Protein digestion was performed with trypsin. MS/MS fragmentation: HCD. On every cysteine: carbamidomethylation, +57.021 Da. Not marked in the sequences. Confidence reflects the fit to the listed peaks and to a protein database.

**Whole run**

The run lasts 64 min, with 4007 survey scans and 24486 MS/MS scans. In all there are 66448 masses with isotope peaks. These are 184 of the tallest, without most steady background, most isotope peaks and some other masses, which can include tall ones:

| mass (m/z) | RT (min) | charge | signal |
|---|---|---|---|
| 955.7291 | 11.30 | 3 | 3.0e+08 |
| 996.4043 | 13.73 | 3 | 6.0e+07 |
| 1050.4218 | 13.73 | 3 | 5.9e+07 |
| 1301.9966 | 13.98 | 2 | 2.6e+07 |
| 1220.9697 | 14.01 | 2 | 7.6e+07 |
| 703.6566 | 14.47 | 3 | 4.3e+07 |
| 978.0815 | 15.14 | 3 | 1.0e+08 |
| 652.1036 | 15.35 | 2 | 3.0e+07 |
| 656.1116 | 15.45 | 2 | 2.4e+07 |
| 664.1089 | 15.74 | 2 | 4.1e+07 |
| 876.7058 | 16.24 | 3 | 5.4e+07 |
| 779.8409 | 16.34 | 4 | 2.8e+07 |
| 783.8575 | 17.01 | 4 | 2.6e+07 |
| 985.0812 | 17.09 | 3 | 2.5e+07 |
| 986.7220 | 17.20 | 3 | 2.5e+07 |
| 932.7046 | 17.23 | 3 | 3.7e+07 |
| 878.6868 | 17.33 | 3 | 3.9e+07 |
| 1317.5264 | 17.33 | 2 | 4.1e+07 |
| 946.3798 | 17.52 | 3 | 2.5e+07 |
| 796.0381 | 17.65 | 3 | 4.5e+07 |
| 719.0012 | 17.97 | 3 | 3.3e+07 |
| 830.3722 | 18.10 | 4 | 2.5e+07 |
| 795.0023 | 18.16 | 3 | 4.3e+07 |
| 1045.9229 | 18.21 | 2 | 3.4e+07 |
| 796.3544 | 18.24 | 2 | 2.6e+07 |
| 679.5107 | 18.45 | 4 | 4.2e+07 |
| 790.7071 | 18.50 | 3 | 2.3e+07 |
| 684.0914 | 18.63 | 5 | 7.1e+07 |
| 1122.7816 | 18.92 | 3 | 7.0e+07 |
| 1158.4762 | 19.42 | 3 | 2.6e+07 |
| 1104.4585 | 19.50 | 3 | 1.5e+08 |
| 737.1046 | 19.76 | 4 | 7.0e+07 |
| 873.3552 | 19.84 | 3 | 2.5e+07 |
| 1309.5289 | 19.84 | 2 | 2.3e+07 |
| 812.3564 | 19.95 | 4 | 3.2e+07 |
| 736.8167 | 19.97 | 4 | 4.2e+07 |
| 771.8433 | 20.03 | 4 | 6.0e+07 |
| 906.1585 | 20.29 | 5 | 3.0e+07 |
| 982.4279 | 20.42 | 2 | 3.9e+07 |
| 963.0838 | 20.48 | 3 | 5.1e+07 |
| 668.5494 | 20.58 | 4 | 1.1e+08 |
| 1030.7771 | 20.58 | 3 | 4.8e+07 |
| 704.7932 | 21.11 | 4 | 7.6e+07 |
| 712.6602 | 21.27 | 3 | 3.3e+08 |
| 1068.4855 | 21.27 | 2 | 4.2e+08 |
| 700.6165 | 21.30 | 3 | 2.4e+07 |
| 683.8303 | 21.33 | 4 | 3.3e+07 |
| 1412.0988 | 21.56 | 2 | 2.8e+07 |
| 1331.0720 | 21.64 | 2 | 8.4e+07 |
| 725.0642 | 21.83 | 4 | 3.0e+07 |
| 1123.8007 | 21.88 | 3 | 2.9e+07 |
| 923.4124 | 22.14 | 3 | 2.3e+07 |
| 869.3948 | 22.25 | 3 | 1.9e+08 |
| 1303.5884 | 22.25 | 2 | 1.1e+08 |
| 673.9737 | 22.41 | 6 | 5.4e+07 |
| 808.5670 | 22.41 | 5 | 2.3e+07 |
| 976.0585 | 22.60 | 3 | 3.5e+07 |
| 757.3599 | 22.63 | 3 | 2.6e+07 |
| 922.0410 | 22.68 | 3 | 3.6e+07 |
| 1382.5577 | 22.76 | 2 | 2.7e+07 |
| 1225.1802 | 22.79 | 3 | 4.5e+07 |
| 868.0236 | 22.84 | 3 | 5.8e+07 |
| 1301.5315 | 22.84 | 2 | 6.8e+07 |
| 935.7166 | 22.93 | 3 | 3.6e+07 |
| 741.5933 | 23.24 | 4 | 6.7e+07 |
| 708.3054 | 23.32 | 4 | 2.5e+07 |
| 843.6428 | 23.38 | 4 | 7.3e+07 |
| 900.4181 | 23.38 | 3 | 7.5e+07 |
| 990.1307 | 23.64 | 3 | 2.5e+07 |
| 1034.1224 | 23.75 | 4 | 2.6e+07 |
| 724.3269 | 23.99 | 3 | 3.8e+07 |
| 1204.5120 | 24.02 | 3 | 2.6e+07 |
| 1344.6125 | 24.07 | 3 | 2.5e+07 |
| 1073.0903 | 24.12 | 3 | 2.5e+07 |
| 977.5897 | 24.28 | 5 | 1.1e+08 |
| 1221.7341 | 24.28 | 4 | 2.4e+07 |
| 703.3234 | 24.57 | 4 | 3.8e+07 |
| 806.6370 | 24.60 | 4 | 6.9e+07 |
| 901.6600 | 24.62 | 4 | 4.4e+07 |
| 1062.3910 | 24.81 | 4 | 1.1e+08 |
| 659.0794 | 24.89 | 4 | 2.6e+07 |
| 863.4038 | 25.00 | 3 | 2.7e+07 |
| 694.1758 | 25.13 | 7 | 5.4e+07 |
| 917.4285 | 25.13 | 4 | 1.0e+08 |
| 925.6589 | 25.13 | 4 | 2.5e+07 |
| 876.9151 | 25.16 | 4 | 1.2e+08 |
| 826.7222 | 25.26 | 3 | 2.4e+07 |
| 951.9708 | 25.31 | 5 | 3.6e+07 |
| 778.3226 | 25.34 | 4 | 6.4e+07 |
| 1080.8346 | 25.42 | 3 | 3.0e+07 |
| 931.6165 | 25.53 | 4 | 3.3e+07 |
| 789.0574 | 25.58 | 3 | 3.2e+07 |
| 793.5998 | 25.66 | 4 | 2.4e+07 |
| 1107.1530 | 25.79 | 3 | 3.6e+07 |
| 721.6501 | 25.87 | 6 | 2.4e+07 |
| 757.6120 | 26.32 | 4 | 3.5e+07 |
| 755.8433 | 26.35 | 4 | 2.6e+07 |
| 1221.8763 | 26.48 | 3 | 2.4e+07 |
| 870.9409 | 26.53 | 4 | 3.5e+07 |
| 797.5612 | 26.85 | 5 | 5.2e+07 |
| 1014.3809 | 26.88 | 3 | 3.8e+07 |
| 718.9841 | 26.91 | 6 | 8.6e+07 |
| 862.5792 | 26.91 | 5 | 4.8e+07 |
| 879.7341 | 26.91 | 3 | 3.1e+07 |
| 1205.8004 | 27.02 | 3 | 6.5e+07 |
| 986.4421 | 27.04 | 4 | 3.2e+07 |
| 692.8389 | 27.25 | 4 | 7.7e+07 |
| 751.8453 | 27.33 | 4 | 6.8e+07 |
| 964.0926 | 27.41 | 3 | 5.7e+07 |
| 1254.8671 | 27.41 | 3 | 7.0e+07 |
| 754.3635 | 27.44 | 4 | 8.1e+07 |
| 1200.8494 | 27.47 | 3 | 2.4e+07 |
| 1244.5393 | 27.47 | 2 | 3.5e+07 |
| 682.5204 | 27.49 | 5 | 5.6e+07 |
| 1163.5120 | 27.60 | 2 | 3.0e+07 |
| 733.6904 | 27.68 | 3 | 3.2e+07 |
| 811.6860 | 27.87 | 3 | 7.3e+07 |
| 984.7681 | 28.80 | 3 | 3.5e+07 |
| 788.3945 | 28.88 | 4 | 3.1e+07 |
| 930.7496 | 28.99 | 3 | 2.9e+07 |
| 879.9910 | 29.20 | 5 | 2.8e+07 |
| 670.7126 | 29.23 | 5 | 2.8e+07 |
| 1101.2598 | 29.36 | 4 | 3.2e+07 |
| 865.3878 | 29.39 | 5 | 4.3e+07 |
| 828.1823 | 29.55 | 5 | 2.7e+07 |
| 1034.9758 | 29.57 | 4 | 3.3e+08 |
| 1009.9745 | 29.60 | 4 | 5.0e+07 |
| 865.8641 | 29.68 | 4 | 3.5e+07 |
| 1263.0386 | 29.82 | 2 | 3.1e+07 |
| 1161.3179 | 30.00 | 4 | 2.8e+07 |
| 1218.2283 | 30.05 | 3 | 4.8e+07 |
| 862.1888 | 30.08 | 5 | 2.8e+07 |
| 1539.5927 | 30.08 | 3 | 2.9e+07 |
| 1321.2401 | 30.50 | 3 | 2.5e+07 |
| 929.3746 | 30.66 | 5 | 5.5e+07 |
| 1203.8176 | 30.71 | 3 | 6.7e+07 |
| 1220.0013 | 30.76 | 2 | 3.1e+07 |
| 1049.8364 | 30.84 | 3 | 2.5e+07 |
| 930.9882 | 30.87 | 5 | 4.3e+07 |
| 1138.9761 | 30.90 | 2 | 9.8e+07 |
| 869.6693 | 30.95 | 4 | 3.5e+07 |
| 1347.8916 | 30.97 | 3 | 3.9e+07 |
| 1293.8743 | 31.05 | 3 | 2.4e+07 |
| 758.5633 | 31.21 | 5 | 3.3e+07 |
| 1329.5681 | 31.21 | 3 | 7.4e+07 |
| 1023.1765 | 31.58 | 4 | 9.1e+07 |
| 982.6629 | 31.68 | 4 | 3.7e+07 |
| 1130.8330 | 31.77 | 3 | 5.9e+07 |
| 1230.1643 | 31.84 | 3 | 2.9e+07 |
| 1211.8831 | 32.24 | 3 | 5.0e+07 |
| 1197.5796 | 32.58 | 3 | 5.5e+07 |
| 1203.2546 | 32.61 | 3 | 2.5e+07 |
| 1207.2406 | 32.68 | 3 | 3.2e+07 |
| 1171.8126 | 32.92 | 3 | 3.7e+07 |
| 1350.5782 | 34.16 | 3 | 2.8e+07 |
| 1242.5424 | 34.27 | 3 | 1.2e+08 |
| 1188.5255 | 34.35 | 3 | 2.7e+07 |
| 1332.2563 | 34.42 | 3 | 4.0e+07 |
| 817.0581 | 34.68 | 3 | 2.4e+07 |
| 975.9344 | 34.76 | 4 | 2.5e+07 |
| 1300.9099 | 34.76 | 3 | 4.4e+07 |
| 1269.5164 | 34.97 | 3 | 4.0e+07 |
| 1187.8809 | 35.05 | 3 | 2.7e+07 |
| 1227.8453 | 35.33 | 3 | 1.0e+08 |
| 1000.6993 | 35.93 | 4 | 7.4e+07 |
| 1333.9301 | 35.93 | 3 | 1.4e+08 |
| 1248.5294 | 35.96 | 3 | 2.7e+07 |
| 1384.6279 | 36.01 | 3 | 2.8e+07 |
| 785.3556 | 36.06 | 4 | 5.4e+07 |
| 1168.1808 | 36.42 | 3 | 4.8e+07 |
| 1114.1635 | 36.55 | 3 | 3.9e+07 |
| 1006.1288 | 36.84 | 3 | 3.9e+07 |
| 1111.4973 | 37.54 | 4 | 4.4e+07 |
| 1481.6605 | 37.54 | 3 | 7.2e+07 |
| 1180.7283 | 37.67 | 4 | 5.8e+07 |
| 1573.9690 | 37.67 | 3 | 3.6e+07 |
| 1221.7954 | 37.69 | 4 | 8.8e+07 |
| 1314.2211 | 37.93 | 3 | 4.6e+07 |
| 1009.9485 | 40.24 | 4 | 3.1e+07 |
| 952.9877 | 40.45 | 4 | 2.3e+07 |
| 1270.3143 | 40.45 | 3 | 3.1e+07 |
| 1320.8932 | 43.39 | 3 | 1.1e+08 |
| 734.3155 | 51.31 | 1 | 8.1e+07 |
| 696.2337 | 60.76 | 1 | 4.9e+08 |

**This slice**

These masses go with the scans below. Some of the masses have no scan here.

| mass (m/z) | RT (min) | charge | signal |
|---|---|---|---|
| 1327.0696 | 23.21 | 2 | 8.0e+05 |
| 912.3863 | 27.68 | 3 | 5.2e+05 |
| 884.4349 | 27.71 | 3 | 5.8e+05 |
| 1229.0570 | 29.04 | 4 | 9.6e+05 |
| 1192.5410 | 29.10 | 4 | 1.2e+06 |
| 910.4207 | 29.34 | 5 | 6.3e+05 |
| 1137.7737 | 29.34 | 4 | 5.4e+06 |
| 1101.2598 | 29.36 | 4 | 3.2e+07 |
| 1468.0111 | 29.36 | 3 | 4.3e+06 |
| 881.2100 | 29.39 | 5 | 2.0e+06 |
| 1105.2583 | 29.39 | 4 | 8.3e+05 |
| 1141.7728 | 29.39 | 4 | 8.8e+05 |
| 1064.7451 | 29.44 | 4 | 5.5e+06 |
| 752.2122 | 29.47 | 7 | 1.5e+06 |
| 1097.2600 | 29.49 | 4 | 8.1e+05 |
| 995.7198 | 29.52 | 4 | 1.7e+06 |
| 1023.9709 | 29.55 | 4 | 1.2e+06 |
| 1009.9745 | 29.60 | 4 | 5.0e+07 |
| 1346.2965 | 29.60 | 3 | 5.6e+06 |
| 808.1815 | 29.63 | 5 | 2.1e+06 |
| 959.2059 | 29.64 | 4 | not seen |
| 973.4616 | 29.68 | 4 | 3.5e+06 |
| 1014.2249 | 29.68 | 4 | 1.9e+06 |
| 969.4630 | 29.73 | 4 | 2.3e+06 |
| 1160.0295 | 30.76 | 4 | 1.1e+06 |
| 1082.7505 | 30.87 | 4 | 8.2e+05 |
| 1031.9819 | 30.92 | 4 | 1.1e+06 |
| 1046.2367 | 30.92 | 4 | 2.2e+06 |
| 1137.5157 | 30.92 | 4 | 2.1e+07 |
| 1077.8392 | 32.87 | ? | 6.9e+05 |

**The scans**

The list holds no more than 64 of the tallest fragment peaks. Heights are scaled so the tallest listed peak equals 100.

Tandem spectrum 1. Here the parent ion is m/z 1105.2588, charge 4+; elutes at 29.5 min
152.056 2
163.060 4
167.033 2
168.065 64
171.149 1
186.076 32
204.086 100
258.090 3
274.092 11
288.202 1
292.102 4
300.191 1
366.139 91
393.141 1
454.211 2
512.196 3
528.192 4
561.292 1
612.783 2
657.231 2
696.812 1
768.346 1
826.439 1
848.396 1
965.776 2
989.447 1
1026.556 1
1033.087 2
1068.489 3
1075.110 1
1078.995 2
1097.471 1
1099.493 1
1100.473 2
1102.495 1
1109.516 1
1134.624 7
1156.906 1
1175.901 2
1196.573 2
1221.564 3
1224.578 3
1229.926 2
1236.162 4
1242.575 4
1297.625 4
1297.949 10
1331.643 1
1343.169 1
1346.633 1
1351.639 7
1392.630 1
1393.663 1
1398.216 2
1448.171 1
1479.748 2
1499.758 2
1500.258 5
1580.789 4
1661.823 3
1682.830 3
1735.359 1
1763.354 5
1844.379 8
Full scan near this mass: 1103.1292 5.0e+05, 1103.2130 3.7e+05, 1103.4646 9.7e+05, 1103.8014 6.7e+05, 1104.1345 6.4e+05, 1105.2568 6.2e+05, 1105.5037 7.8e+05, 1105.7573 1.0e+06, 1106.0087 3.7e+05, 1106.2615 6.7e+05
Labelled peaks: HexNAc oxonium at 204.086; HexHexNAc oxonium at 366.139; HexNAc-2H2O oxonium at 168.065; HexNAc-H2O oxonium at 186.076; NeuAc-H2O oxonium at 274.092; Y1++ at 1134.624; Y2++ at 1236.162; NeuAc oxonium at 292.102; Hex2HexNAc oxonium at 528.192; HexHexNAcFuc oxonium at 512.196; HexHexNAcNeuAc oxonium at 657.231; Y4++ at 1398.216; Y0++ at 1033.087; y7 at 826.439; a2 at 171.149; b3 at 300.191; y5 at 561.292; y9 at 1026.556
Call: VVTVAALGTN(HexNAc4Hex5Fuc1NeuAc2)ISIHKDEIGK picked at isotope +2, probability 90%

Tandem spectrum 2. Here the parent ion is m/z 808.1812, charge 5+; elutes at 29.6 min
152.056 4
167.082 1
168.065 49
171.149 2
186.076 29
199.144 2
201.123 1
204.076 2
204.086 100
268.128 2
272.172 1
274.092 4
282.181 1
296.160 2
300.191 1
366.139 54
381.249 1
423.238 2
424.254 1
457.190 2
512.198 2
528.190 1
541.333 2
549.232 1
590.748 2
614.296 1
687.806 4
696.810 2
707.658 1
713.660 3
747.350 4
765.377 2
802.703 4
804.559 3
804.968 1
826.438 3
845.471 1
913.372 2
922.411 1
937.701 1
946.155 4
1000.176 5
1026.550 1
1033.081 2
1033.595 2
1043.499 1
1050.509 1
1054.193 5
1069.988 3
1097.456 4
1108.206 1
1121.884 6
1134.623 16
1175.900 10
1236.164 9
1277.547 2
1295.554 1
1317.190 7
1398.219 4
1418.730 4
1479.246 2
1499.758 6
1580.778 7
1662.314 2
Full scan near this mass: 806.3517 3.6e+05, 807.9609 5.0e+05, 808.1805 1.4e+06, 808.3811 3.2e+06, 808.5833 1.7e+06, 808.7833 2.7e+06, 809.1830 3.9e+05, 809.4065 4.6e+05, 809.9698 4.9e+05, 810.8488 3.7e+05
Labelled peaks: HexNAc oxonium at 204.086; HexHexNAc oxonium at 366.139; HexNAc-2H2O oxonium at 168.065; HexNAc-H2O oxonium at 186.076; Y1++ at 1134.623; Y2++ at 1236.164; Y3++ at 1317.190; Y4++ at 1398.219; y7 at 826.438; b2 at 199.144; a2 at 171.149; Y0++ at 1033.081; HexHexNAcFuc oxonium at 512.198; Y5++ at 1479.246; b6 at 541.333; int(VT) at 201.123; Hex2HexNAc oxonium at 528.190; b3-H2O at 282.181; y9 at 1026.550; b3 at 300.191; b4-H2O at 381.249
Call: VVTVAALGTNISIHKDEIGK carrying about 1972 Da of N-glycan of unsettled composition, probability 90%

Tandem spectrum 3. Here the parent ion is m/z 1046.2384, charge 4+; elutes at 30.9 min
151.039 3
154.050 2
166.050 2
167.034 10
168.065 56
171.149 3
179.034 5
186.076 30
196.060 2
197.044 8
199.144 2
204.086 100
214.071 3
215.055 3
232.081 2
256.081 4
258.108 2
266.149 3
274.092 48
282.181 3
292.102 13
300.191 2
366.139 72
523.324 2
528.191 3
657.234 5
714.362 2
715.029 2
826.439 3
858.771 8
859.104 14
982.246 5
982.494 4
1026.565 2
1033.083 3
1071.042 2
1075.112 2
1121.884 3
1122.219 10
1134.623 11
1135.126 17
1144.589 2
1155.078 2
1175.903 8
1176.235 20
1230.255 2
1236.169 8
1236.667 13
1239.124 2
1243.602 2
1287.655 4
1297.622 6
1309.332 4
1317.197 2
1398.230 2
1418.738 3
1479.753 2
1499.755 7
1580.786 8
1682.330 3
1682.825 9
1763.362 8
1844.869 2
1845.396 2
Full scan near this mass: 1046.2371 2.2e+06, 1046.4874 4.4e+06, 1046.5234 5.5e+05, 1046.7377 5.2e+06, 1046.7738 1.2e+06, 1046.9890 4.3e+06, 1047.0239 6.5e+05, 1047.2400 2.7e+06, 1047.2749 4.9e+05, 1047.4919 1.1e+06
Labelled peaks: HexNAc oxonium at 204.086; HexHexNAc oxonium at 366.139; HexNAc-2H2O oxonium at 168.065; NeuAc-H2O oxonium at 274.092; HexNAc-H2O oxonium at 186.076; Y1++ 13C at 1135.126; NeuAc oxonium at 292.102; y11-NH3 at 1236.667; Y1++ at 1134.623; Y2++ at 1236.169; HexHexNAcNeuAc oxonium at 657.234; a2 at 171.149; y7 at 826.439; Hex2HexNAc oxonium at 528.191; Y0++ at 1033.083; b3-H2O at 282.181; b3 at 300.191; b2 at 199.144; y9 at 1026.565; Y4++ at 1398.230; b6-H2O at 523.324; Y3++ at 1317.197
Call: VVTVAALGTN(HexNAc5Hex5NeuAc1)ISIHKDEIGK, probability 90%

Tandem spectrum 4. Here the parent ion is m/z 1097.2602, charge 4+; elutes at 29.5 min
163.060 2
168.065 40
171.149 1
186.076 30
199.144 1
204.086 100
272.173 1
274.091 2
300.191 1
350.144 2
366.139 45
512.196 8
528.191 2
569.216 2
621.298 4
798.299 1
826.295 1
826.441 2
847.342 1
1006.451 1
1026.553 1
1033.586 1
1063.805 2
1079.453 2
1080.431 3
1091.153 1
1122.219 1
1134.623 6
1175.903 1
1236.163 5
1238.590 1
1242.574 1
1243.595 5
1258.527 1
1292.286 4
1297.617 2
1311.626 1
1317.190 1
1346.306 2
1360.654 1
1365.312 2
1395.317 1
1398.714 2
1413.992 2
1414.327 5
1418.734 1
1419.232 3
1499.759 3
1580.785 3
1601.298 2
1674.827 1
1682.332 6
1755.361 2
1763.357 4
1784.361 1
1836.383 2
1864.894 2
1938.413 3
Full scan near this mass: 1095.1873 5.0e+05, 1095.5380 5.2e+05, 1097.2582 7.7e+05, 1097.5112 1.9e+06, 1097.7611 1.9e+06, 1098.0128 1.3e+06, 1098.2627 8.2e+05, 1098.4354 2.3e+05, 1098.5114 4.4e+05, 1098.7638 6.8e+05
Labelled peaks: HexNAc oxonium at 204.086; HexHexNAc oxonium at 366.139; HexNAc-2H2O oxonium at 168.065; HexNAc-H2O oxonium at 186.076; HexHexNAcFuc oxonium at 512.196; Y1++ at 1134.623; Y2++ at 1236.163; y7 at 826.441; Hex2HexNAc oxonium at 528.191; a2 at 171.149; b3 at 300.191; y9 at 1026.553; b2 at 199.144; Y3++ at 1317.190
Call: VVTVAALGTNISIHKDEIGK with an N-glycan of about 2321 Da, composition not settled, probability 90%

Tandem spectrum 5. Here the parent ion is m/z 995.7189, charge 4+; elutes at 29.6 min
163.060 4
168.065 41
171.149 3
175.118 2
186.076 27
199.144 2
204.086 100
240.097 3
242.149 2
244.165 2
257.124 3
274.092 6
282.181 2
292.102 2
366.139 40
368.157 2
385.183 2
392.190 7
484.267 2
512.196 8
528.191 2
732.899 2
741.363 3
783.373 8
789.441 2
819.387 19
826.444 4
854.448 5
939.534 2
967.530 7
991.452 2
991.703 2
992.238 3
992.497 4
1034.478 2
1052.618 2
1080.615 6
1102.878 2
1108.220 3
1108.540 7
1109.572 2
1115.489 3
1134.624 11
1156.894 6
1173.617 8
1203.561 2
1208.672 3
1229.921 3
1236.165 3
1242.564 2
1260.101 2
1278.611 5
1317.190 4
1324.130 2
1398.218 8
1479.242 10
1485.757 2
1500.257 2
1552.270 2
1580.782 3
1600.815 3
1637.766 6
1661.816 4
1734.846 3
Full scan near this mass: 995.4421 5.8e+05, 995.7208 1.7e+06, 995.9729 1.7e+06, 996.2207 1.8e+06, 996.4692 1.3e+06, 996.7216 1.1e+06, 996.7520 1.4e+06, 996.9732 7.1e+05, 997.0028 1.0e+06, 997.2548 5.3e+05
Labelled peaks: no assignments
Call: none found

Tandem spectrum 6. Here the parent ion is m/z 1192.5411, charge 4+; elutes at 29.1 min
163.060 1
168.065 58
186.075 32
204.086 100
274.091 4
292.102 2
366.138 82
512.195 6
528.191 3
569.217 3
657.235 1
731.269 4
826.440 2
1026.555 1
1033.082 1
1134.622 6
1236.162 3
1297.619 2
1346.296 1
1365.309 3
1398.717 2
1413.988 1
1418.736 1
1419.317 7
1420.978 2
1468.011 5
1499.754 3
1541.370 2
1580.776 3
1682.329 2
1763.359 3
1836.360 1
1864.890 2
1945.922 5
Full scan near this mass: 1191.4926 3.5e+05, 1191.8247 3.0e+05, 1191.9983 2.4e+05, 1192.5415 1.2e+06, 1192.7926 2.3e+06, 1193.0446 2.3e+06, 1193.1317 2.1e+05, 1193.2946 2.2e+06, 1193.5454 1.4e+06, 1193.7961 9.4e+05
Labelled peaks: no assignments
Call: unknown

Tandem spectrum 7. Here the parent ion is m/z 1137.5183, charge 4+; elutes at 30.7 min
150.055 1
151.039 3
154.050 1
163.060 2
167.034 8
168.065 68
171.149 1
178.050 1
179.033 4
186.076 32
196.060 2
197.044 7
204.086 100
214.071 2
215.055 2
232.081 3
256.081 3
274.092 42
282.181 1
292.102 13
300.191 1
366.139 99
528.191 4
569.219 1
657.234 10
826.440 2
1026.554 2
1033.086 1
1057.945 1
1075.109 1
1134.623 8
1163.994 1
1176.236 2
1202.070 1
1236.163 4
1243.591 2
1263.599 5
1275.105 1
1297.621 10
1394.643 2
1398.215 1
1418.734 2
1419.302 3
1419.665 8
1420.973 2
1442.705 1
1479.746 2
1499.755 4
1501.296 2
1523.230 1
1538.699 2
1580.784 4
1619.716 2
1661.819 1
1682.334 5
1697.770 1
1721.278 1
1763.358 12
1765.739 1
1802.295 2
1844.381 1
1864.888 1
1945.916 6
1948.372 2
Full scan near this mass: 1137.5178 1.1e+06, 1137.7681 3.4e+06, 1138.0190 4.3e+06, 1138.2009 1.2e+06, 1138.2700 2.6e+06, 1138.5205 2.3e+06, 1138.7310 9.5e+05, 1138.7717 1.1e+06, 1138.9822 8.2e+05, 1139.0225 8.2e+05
Labelled peaks: no assignments
Call: no peptide assigned

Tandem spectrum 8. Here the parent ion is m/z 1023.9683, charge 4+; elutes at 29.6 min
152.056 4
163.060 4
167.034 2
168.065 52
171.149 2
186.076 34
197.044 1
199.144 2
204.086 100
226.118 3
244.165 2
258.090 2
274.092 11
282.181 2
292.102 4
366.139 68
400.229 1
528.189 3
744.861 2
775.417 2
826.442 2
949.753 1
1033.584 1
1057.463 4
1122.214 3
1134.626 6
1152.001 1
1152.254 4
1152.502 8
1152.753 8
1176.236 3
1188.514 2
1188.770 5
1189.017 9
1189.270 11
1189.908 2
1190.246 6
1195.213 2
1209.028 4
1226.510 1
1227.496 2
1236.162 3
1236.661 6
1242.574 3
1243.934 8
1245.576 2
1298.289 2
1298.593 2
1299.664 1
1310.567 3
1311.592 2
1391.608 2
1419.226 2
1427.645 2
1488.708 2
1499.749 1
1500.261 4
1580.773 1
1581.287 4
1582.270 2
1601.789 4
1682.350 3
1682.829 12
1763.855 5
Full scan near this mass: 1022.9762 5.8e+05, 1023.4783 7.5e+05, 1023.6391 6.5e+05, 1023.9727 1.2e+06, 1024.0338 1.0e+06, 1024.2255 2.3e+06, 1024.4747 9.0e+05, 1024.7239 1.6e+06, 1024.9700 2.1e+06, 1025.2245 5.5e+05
Labelled peaks: no assignments
Call: unassigned

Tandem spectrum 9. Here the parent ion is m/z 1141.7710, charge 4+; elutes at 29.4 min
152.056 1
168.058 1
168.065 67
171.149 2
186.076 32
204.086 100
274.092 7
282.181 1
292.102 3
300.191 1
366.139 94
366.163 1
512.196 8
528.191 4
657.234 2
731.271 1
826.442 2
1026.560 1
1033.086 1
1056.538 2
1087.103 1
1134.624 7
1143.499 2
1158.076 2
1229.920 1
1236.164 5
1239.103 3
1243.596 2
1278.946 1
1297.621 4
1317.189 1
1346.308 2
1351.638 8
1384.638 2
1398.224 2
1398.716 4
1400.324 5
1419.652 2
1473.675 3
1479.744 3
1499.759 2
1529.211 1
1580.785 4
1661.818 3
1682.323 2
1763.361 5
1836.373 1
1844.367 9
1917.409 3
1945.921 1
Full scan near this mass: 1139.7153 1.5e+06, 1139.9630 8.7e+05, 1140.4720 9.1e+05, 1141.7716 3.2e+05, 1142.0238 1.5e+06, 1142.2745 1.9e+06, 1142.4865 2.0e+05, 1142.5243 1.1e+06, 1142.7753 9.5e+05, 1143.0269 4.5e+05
Labelled peaks: no assignments
Call: unknown

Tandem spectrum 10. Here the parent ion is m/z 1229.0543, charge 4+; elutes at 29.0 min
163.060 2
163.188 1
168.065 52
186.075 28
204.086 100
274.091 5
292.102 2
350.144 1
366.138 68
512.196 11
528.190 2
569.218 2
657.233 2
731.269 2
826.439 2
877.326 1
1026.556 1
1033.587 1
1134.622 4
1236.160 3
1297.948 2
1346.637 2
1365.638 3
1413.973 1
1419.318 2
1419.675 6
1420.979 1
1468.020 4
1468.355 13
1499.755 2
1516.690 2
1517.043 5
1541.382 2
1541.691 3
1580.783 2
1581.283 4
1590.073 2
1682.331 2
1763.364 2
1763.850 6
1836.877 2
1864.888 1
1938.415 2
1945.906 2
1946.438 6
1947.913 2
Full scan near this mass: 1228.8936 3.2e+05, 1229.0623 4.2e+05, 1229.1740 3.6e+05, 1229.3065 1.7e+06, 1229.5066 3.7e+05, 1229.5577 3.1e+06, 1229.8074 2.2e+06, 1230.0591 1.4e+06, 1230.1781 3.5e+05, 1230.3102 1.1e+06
Labelled peaks: no assignments
Call: unassigned

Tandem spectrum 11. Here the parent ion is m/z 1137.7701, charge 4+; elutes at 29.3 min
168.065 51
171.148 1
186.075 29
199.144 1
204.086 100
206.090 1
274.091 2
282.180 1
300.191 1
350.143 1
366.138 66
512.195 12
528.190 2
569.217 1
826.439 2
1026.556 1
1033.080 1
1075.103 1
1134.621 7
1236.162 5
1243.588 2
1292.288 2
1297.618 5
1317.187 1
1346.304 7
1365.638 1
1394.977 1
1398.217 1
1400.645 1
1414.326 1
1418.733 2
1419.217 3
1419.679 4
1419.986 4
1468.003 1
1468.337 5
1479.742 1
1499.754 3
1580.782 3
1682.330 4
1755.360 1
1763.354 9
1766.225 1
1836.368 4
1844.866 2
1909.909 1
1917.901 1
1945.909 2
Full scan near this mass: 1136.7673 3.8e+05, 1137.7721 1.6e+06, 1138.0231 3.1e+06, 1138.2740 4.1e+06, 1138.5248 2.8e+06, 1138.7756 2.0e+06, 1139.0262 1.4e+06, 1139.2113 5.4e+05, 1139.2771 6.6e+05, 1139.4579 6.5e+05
Labelled peaks: HexNAc oxonium at 204.086; HexHexNAc oxonium at 366.138; HexNAc-2H2O oxonium at 168.065; HexNAc-H2O oxonium at 186.075; HexHexNAcFuc oxonium at 512.195; Y1++ at 1134.621; Y2++ at 1236.162; y7 at 826.439; Hex2HexNAc oxonium at 528.190; y9 at 1026.556; Y4++ at 1398.217; a2 at 171.148; Y0++ at 1033.080; b2 at 199.144; Y3++ at 1317.187; b3 at 300.191; b3-H2O at 282.180
Call: VVTVAALGTNISIHKDEIGK plus an N-glycan near 2483 Da; its composition is open, probability 90%

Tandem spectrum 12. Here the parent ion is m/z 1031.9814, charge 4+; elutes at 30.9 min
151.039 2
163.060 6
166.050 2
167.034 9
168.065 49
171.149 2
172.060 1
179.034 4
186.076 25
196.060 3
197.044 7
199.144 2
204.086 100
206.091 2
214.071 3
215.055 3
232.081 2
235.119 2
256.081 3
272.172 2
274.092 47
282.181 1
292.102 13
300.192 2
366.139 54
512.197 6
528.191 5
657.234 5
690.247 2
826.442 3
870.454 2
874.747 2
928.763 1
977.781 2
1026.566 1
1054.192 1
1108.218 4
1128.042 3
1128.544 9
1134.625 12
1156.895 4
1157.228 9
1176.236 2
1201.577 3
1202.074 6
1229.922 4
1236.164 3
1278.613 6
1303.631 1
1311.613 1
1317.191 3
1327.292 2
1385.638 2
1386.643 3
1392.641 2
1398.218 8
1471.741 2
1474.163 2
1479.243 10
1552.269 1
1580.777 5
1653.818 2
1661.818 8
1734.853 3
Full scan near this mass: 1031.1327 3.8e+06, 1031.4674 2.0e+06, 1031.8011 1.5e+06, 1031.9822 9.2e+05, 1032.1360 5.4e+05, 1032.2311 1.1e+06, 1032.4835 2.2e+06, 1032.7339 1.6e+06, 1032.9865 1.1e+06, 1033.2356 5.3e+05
Labelled peaks: HexNAc oxonium at 204.086; HexHexNAc oxonium at 366.139; HexNAc-2H2O oxonium at 168.065; NeuAc-H2O oxonium at 274.092; HexNAc-H2O oxonium at 186.076; NeuAc oxonium at 292.102; Y1++ at 1134.625; Y5++ at 1479.243; Y4++ at 1398.218; HexHexNAcFuc oxonium at 512.197; HexHexNAcNeuAc oxonium at 657.234; Hex2HexNAc oxonium at 528.191; Y2++ at 1236.164; Y3++ at 1317.191; y7 at 826.442; a2 at 171.149; b3 at 300.192; b2 at 199.144; b3-H2O at 282.181; y9 at 1026.566
Call: VVTVAALGTN(HexNAc4Hex5Fuc1NeuAc1)ISIHKDEIGK, probability 90%

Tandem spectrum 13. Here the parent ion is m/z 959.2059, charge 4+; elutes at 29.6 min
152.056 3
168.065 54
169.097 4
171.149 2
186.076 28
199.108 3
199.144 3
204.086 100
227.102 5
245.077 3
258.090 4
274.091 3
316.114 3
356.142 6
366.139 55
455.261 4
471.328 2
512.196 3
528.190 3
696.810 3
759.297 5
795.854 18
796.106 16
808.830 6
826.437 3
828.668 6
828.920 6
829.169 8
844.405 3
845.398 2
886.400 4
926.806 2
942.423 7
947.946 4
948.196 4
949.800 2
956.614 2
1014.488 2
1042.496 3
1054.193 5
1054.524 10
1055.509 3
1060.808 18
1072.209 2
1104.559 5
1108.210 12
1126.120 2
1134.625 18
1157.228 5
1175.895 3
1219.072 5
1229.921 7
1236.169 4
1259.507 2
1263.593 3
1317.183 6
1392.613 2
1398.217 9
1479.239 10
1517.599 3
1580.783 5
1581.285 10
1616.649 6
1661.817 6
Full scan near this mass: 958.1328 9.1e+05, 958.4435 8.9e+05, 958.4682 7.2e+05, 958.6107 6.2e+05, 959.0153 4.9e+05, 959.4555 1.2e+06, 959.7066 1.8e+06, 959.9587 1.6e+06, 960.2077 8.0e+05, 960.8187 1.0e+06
Labelled peaks: no assignments
Call: none found

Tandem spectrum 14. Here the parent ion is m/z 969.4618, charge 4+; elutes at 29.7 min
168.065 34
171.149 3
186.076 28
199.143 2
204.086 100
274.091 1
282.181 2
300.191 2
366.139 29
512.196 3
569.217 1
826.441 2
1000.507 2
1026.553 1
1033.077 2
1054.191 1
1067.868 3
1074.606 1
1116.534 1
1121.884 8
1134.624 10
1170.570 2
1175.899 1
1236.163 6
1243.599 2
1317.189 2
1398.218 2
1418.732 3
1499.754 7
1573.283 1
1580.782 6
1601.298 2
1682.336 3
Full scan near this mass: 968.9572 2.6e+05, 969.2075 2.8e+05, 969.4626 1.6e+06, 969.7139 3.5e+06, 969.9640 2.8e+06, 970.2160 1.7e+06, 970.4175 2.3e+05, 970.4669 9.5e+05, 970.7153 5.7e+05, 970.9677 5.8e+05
Labelled peaks: HexNAc oxonium at 204.086; HexNAc-2H2O oxonium at 168.065; HexHexNAc oxonium at 366.139; HexNAc-H2O oxonium at 186.076; Y1++ at 1134.624; Y2++ at 1236.163; a2 at 171.149; HexHexNAcFuc oxonium at 512.196; Y3++ at 1317.189; y7 at 826.441; Y4++ at 1398.218; b3-H2O at 282.181; b3 at 300.191; b2 at 199.143; Y0++ at 1033.077; y9 at 1026.553
Call: VVTVAALGTN(HexNAc5Hex4Fuc1)ISIHKDEIGK, probability 90%

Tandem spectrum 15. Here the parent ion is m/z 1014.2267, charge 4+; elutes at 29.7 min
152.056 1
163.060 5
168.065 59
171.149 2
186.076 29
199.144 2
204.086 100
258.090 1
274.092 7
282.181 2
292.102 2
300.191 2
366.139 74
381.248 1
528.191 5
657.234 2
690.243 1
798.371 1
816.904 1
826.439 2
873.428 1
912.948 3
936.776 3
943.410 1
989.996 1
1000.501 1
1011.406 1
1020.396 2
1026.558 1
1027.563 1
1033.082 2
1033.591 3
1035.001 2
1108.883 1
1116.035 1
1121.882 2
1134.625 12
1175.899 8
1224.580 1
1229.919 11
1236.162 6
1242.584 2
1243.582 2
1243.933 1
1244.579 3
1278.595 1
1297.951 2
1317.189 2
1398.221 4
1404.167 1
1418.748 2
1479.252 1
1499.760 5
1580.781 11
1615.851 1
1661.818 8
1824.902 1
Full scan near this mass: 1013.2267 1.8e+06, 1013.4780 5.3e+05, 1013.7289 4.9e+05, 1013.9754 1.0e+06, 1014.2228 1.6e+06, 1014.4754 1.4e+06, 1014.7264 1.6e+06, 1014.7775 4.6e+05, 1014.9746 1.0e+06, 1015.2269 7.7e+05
Labelled peaks: HexNAc oxonium at 204.086; HexHexNAc oxonium at 366.139; HexNAc-2H2O oxonium at 168.065; HexNAc-H2O oxonium at 186.076; Y1++ at 1134.625; Y2++ at 1236.162; Hex2HexNAc oxonium at 528.191; Y4++ at 1398.221; Y0++ 13C at 1033.591; a2 at 171.149; Y3++ at 1317.189; y7 at 826.439; b2 at 199.144; b3-H2O at 282.181; Y0++ at 1033.082; b3 at 300.191; b4-H2O at 381.248; y9 13C at 1027.563; y9 at 1026.558; Y5++ at 1479.252
Call: VVTVAALGTNISIHKDEIGK with an N-glycan of about 1988 Da, composition not settled, taking the precursor as the M+1 isotope peak, probability 90%

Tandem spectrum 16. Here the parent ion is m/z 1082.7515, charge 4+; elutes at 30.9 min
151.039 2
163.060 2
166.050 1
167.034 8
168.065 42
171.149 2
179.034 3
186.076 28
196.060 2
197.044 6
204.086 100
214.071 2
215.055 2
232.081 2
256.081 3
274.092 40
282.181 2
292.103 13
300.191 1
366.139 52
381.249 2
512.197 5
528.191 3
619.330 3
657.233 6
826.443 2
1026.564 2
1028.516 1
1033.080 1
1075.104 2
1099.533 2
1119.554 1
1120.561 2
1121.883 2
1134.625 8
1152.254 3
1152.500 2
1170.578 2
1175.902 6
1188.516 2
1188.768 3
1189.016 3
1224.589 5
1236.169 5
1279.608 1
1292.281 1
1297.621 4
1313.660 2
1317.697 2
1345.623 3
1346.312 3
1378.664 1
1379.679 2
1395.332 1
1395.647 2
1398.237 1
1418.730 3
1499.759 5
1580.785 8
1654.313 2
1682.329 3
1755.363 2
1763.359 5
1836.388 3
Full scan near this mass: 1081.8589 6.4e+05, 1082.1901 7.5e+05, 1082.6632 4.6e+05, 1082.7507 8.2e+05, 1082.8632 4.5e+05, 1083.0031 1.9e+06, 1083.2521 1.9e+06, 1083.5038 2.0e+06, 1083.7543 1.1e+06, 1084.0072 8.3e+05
Labelled peaks: no assignments
Call: no confident match

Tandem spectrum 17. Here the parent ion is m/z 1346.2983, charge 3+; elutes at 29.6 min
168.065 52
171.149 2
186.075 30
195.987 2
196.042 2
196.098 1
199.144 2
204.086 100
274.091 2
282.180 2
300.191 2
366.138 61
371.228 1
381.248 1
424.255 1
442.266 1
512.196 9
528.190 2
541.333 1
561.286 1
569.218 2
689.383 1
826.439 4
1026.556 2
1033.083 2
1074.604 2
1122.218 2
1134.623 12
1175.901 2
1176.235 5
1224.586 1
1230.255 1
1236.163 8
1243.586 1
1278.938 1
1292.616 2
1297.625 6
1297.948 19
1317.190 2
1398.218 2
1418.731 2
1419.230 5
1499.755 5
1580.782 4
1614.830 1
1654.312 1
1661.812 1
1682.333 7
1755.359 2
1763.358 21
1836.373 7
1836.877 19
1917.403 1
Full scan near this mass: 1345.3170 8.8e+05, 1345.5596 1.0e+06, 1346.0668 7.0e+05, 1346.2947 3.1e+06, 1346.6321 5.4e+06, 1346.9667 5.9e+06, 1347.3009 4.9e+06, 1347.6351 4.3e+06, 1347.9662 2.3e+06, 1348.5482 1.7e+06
Labelled peaks: HexNAc oxonium at 204.086; HexHexNAc oxonium at 366.138; HexNAc-2H2O oxonium at 168.065; HexNAc-H2O oxonium at 186.075; Y1++ at 1134.623; HexHexNAcFuc oxonium at 512.196; Y2++ at 1236.163; y7 at 826.439; y9 at 1026.556; Hex2HexNAc oxonium at 528.190; Y0++ at 1033.083; b3-H2O at 282.180; b3 at 300.191; b2 at 199.144; Y3++ at 1317.190; Y4++ at 1398.218; a2 at 171.149; y6 at 689.383; b6 at 541.333; y5 at 561.286; int(VTVA) at 371.228; b4-H2O at 381.248
Call: VVTVAALGTN(HexNAc5Hex5Fuc1)ISIHKDEIGK, probability 90%

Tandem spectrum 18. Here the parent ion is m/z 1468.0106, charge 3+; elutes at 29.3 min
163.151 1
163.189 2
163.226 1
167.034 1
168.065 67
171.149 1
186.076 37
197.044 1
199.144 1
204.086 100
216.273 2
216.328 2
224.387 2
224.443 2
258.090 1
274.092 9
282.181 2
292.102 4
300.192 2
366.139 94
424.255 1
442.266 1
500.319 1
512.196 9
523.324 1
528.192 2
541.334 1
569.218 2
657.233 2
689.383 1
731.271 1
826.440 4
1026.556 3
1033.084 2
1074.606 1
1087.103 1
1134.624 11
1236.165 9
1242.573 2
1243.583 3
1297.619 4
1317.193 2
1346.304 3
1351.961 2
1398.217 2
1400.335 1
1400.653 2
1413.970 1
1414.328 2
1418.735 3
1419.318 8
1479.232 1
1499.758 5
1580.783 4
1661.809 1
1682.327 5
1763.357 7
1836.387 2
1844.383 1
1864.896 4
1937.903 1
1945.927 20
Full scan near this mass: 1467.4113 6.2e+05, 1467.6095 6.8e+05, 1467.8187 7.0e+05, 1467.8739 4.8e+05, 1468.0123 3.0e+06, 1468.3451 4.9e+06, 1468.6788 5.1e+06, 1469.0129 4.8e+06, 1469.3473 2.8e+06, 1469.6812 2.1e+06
Labelled peaks: HexNAc oxonium at 204.086; HexHexNAc oxonium at 366.139; HexNAc-2H2O oxonium at 168.065; HexNAc-H2O oxonium at 186.076; Y1++ at 1134.624; HexHexNAcFuc oxonium at 512.196; Y2++ at 1236.165; y7 at 826.440; y9 at 1026.556; Hex2HexNAc oxonium at 528.192; Y4++ at 1398.217; Y3++ at 1317.193; Y0++ at 1033.084; b3 at 300.192; b3-H2O at 282.181; b6 at 541.334; b6-H2O at 523.324; b2 at 199.144; Y5++ at 1479.232; a2 at 171.149; y6 at 689.383
Call: VVTVAALGTNISIHKDEIGK with an N-glycan of about 2337 Da, composition not settled, probability 90%

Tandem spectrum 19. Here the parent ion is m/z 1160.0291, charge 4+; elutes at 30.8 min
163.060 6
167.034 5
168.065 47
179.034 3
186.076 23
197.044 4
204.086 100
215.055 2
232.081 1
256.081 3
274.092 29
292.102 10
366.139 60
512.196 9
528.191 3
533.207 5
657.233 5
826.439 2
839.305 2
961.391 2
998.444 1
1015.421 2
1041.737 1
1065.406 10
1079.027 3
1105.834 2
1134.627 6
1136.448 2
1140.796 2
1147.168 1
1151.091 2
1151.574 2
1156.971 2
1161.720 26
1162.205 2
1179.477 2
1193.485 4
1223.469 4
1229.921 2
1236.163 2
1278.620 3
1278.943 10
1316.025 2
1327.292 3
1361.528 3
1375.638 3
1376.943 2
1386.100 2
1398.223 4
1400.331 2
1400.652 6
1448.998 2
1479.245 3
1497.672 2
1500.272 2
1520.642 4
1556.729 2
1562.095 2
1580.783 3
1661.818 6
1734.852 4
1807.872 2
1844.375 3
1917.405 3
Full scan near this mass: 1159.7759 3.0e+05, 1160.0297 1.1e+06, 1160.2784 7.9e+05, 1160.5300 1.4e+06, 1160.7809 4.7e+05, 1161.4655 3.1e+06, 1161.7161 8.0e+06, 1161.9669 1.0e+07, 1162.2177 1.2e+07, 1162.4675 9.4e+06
Labelled peaks: no assignments
Call: no confident match

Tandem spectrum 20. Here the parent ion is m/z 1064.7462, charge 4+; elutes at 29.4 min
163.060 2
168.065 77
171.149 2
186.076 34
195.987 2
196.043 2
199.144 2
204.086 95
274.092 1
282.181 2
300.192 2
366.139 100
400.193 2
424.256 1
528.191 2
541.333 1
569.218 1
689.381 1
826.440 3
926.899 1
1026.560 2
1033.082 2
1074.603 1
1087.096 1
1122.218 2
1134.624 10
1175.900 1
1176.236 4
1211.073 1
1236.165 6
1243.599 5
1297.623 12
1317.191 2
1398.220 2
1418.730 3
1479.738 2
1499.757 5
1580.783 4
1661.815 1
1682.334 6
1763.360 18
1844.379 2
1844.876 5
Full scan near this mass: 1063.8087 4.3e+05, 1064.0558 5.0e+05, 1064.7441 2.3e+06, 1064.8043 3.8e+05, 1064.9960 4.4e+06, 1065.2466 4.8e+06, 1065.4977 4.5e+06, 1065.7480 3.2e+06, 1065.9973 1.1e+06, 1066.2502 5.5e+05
Labelled peaks: HexHexNAc oxonium at 366.139; HexNAc oxonium at 204.086; HexNAc-2H2O oxonium at 168.065; HexNAc-H2O oxonium at 186.076; Y1++ at 1134.624; Y2++ at 1236.165; y7 at 826.440; Hex2HexNAc oxonium at 528.191; y9 at 1026.560; Y4++ at 1398.220; Y0++ at 1033.082; a2 at 171.149; b2 at 199.144; b3-H2O at 282.181; Y3++ at 1317.191; b3 at 300.192; b6 at 541.333; y6 at 689.381
Call: VVTVAALGTN(HexNAc6Hex6)ISIHKDEIGK, probability 90%

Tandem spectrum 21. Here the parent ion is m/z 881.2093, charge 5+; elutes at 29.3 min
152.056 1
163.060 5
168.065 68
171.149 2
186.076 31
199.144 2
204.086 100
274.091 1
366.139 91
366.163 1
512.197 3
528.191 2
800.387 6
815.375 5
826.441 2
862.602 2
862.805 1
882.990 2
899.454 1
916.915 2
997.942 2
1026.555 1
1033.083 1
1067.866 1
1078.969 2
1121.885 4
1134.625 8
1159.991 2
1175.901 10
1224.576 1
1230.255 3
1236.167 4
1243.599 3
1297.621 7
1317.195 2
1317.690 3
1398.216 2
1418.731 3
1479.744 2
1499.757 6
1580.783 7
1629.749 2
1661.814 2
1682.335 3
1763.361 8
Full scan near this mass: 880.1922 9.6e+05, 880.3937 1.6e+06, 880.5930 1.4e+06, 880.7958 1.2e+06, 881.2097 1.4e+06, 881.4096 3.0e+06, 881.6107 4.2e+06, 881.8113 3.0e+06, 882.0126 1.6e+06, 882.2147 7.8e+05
Labelled peaks: no assignments
Call: none found

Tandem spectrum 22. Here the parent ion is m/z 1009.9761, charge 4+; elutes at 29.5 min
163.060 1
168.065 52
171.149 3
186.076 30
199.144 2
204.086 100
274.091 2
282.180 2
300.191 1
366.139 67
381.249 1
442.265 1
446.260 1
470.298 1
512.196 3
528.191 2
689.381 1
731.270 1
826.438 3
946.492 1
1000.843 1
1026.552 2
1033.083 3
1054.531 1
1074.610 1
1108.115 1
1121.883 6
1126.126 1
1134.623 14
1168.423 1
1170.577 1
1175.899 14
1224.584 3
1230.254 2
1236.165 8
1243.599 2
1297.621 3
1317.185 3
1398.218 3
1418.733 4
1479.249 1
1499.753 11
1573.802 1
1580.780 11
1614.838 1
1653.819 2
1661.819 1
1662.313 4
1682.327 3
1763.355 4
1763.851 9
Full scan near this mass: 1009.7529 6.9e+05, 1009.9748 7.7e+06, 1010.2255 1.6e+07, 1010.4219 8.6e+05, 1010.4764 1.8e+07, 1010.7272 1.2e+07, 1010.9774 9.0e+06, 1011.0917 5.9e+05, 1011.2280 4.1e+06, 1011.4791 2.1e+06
Labelled peaks: HexNAc oxonium at 204.086; HexHexNAc oxonium at 366.139; HexNAc-2H2O oxonium at 168.065; HexNAc-H2O oxonium at 186.076; Y1++ at 1134.623; Y2++ at 1236.165; Y4++ at 1398.218; HexHexNAcFuc oxonium at 512.196; Y3++ at 1317.185; y7 at 826.438; Y0++ at 1033.083; a2 at 171.149; Hex2HexNAc oxonium at 528.191; y9 at 1026.552; b2 at 199.144; b3-H2O at 282.180; b3 at 300.191; b5 at 470.298; b4-H2O at 381.249; y4 at 446.260; Y5++ at 1479.249; y6 at 689.381
Call: VVTVAALGTN(HexNAc5Hex5Fuc1)ISIHKDEIGK, probability 90%

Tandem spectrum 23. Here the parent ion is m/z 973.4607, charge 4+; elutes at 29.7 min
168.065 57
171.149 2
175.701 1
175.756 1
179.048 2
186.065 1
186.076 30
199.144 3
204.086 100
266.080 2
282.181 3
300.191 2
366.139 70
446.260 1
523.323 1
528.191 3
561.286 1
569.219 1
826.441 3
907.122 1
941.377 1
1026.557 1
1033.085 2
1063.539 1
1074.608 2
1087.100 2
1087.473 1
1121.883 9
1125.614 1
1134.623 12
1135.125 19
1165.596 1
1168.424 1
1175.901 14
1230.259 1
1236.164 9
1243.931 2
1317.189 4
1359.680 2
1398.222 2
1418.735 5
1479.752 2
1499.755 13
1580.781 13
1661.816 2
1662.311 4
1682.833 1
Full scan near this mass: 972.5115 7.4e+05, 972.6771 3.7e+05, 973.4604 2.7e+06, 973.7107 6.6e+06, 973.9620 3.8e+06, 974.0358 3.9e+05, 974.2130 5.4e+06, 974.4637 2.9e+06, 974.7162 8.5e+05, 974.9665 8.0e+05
Labelled peaks: HexNAc oxonium at 204.086; HexHexNAc oxonium at 366.139; HexNAc-2H2O oxonium at 168.065; HexNAc-H2O oxonium at 186.076; Y1++ 13C at 1135.125; Y1++ at 1134.623; Y2++ at 1236.164; Y3++ at 1317.189; y7 at 826.441; Hex2HexNAc oxonium at 528.191; b2 at 199.144; b3-H2O at 282.181; Y4++ at 1398.222; a2 at 171.149; Y0++ at 1033.085; b3 at 300.191; b6-H2O at 523.323; y9 at 1026.557; y4 at 446.260; y5 at 561.286
Call: VVTVAALGTN(HexNAc5Hex5)ISIHKDEIGK, probability 90%

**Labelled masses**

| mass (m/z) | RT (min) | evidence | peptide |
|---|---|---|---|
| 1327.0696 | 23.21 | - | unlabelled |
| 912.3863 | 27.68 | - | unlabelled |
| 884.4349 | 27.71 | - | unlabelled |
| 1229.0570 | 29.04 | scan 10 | unlabelled |
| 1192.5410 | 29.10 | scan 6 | unlabelled |
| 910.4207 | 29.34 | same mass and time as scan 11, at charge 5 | VVTVAALGTNISIHKDEIGK carrying about 2483 Da of N-glycan of unsettled composition |
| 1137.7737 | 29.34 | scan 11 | VVTVAALGTNISIHKDEIGK carrying about 2483 Da of N-glycan of unsettled composition |
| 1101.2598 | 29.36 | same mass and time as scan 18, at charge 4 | VVTVAALGTNISIHKDEIGK, glycosylated (about 2337 Da of glycan, composition uncertain) |
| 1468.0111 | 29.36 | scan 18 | VVTVAALGTNISIHKDEIGK with an N-glycan of about 2337 Da, composition not settled |
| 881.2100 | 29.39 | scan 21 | unlabelled |
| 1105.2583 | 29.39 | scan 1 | VVTVAALGTN(HexNAc4Hex5Fuc1NeuAc2)ISIHKDEIGK picked at isotope +2 |
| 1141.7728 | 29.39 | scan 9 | unlabelled |
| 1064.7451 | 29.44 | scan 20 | VVTVAALGTN(HexNAc6Hex6)ISIHKDEIGK |
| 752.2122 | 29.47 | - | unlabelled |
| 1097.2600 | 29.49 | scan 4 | VVTVAALGTNISIHKDEIGK carrying about 2321 Da of N-glycan of unsettled composition |
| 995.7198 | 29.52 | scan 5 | unlabelled |
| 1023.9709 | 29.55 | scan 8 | unlabelled |
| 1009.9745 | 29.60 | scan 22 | VVTVAALGTN(HexNAc5Hex5Fuc1)ISIHKDEIGK |
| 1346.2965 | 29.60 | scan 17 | VVTVAALGTN(HexNAc5Hex5Fuc1)ISIHKDEIGK |
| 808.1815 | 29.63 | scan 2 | VVTVAALGTNISIHKDEIGK with an N-glycan of about 1972 Da, composition not settled |
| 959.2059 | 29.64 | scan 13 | unlabelled |
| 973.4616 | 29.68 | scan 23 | VVTVAALGTN(HexNAc5Hex5)ISIHKDEIGK |
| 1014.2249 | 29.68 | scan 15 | VVTVAALGTNISIHKDEIGK with an N-glycan of about 1988 Da, composition not settled, taking the precursor as the M+1 isotope peak |
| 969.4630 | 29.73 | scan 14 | VVTVAALGTN(HexNAc5Hex4Fuc1)ISIHKDEIGK |
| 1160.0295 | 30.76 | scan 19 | unlabelled |
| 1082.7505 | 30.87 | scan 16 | unlabelled |
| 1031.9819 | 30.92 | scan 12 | VVTVAALGTN(HexNAc4Hex5Fuc1NeuAc1)ISIHKDEIGK |
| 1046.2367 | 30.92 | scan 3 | VVTVAALGTN(HexNAc5Hex5NeuAc1)ISIHKDEIGK |
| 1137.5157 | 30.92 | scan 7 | unlabelled |
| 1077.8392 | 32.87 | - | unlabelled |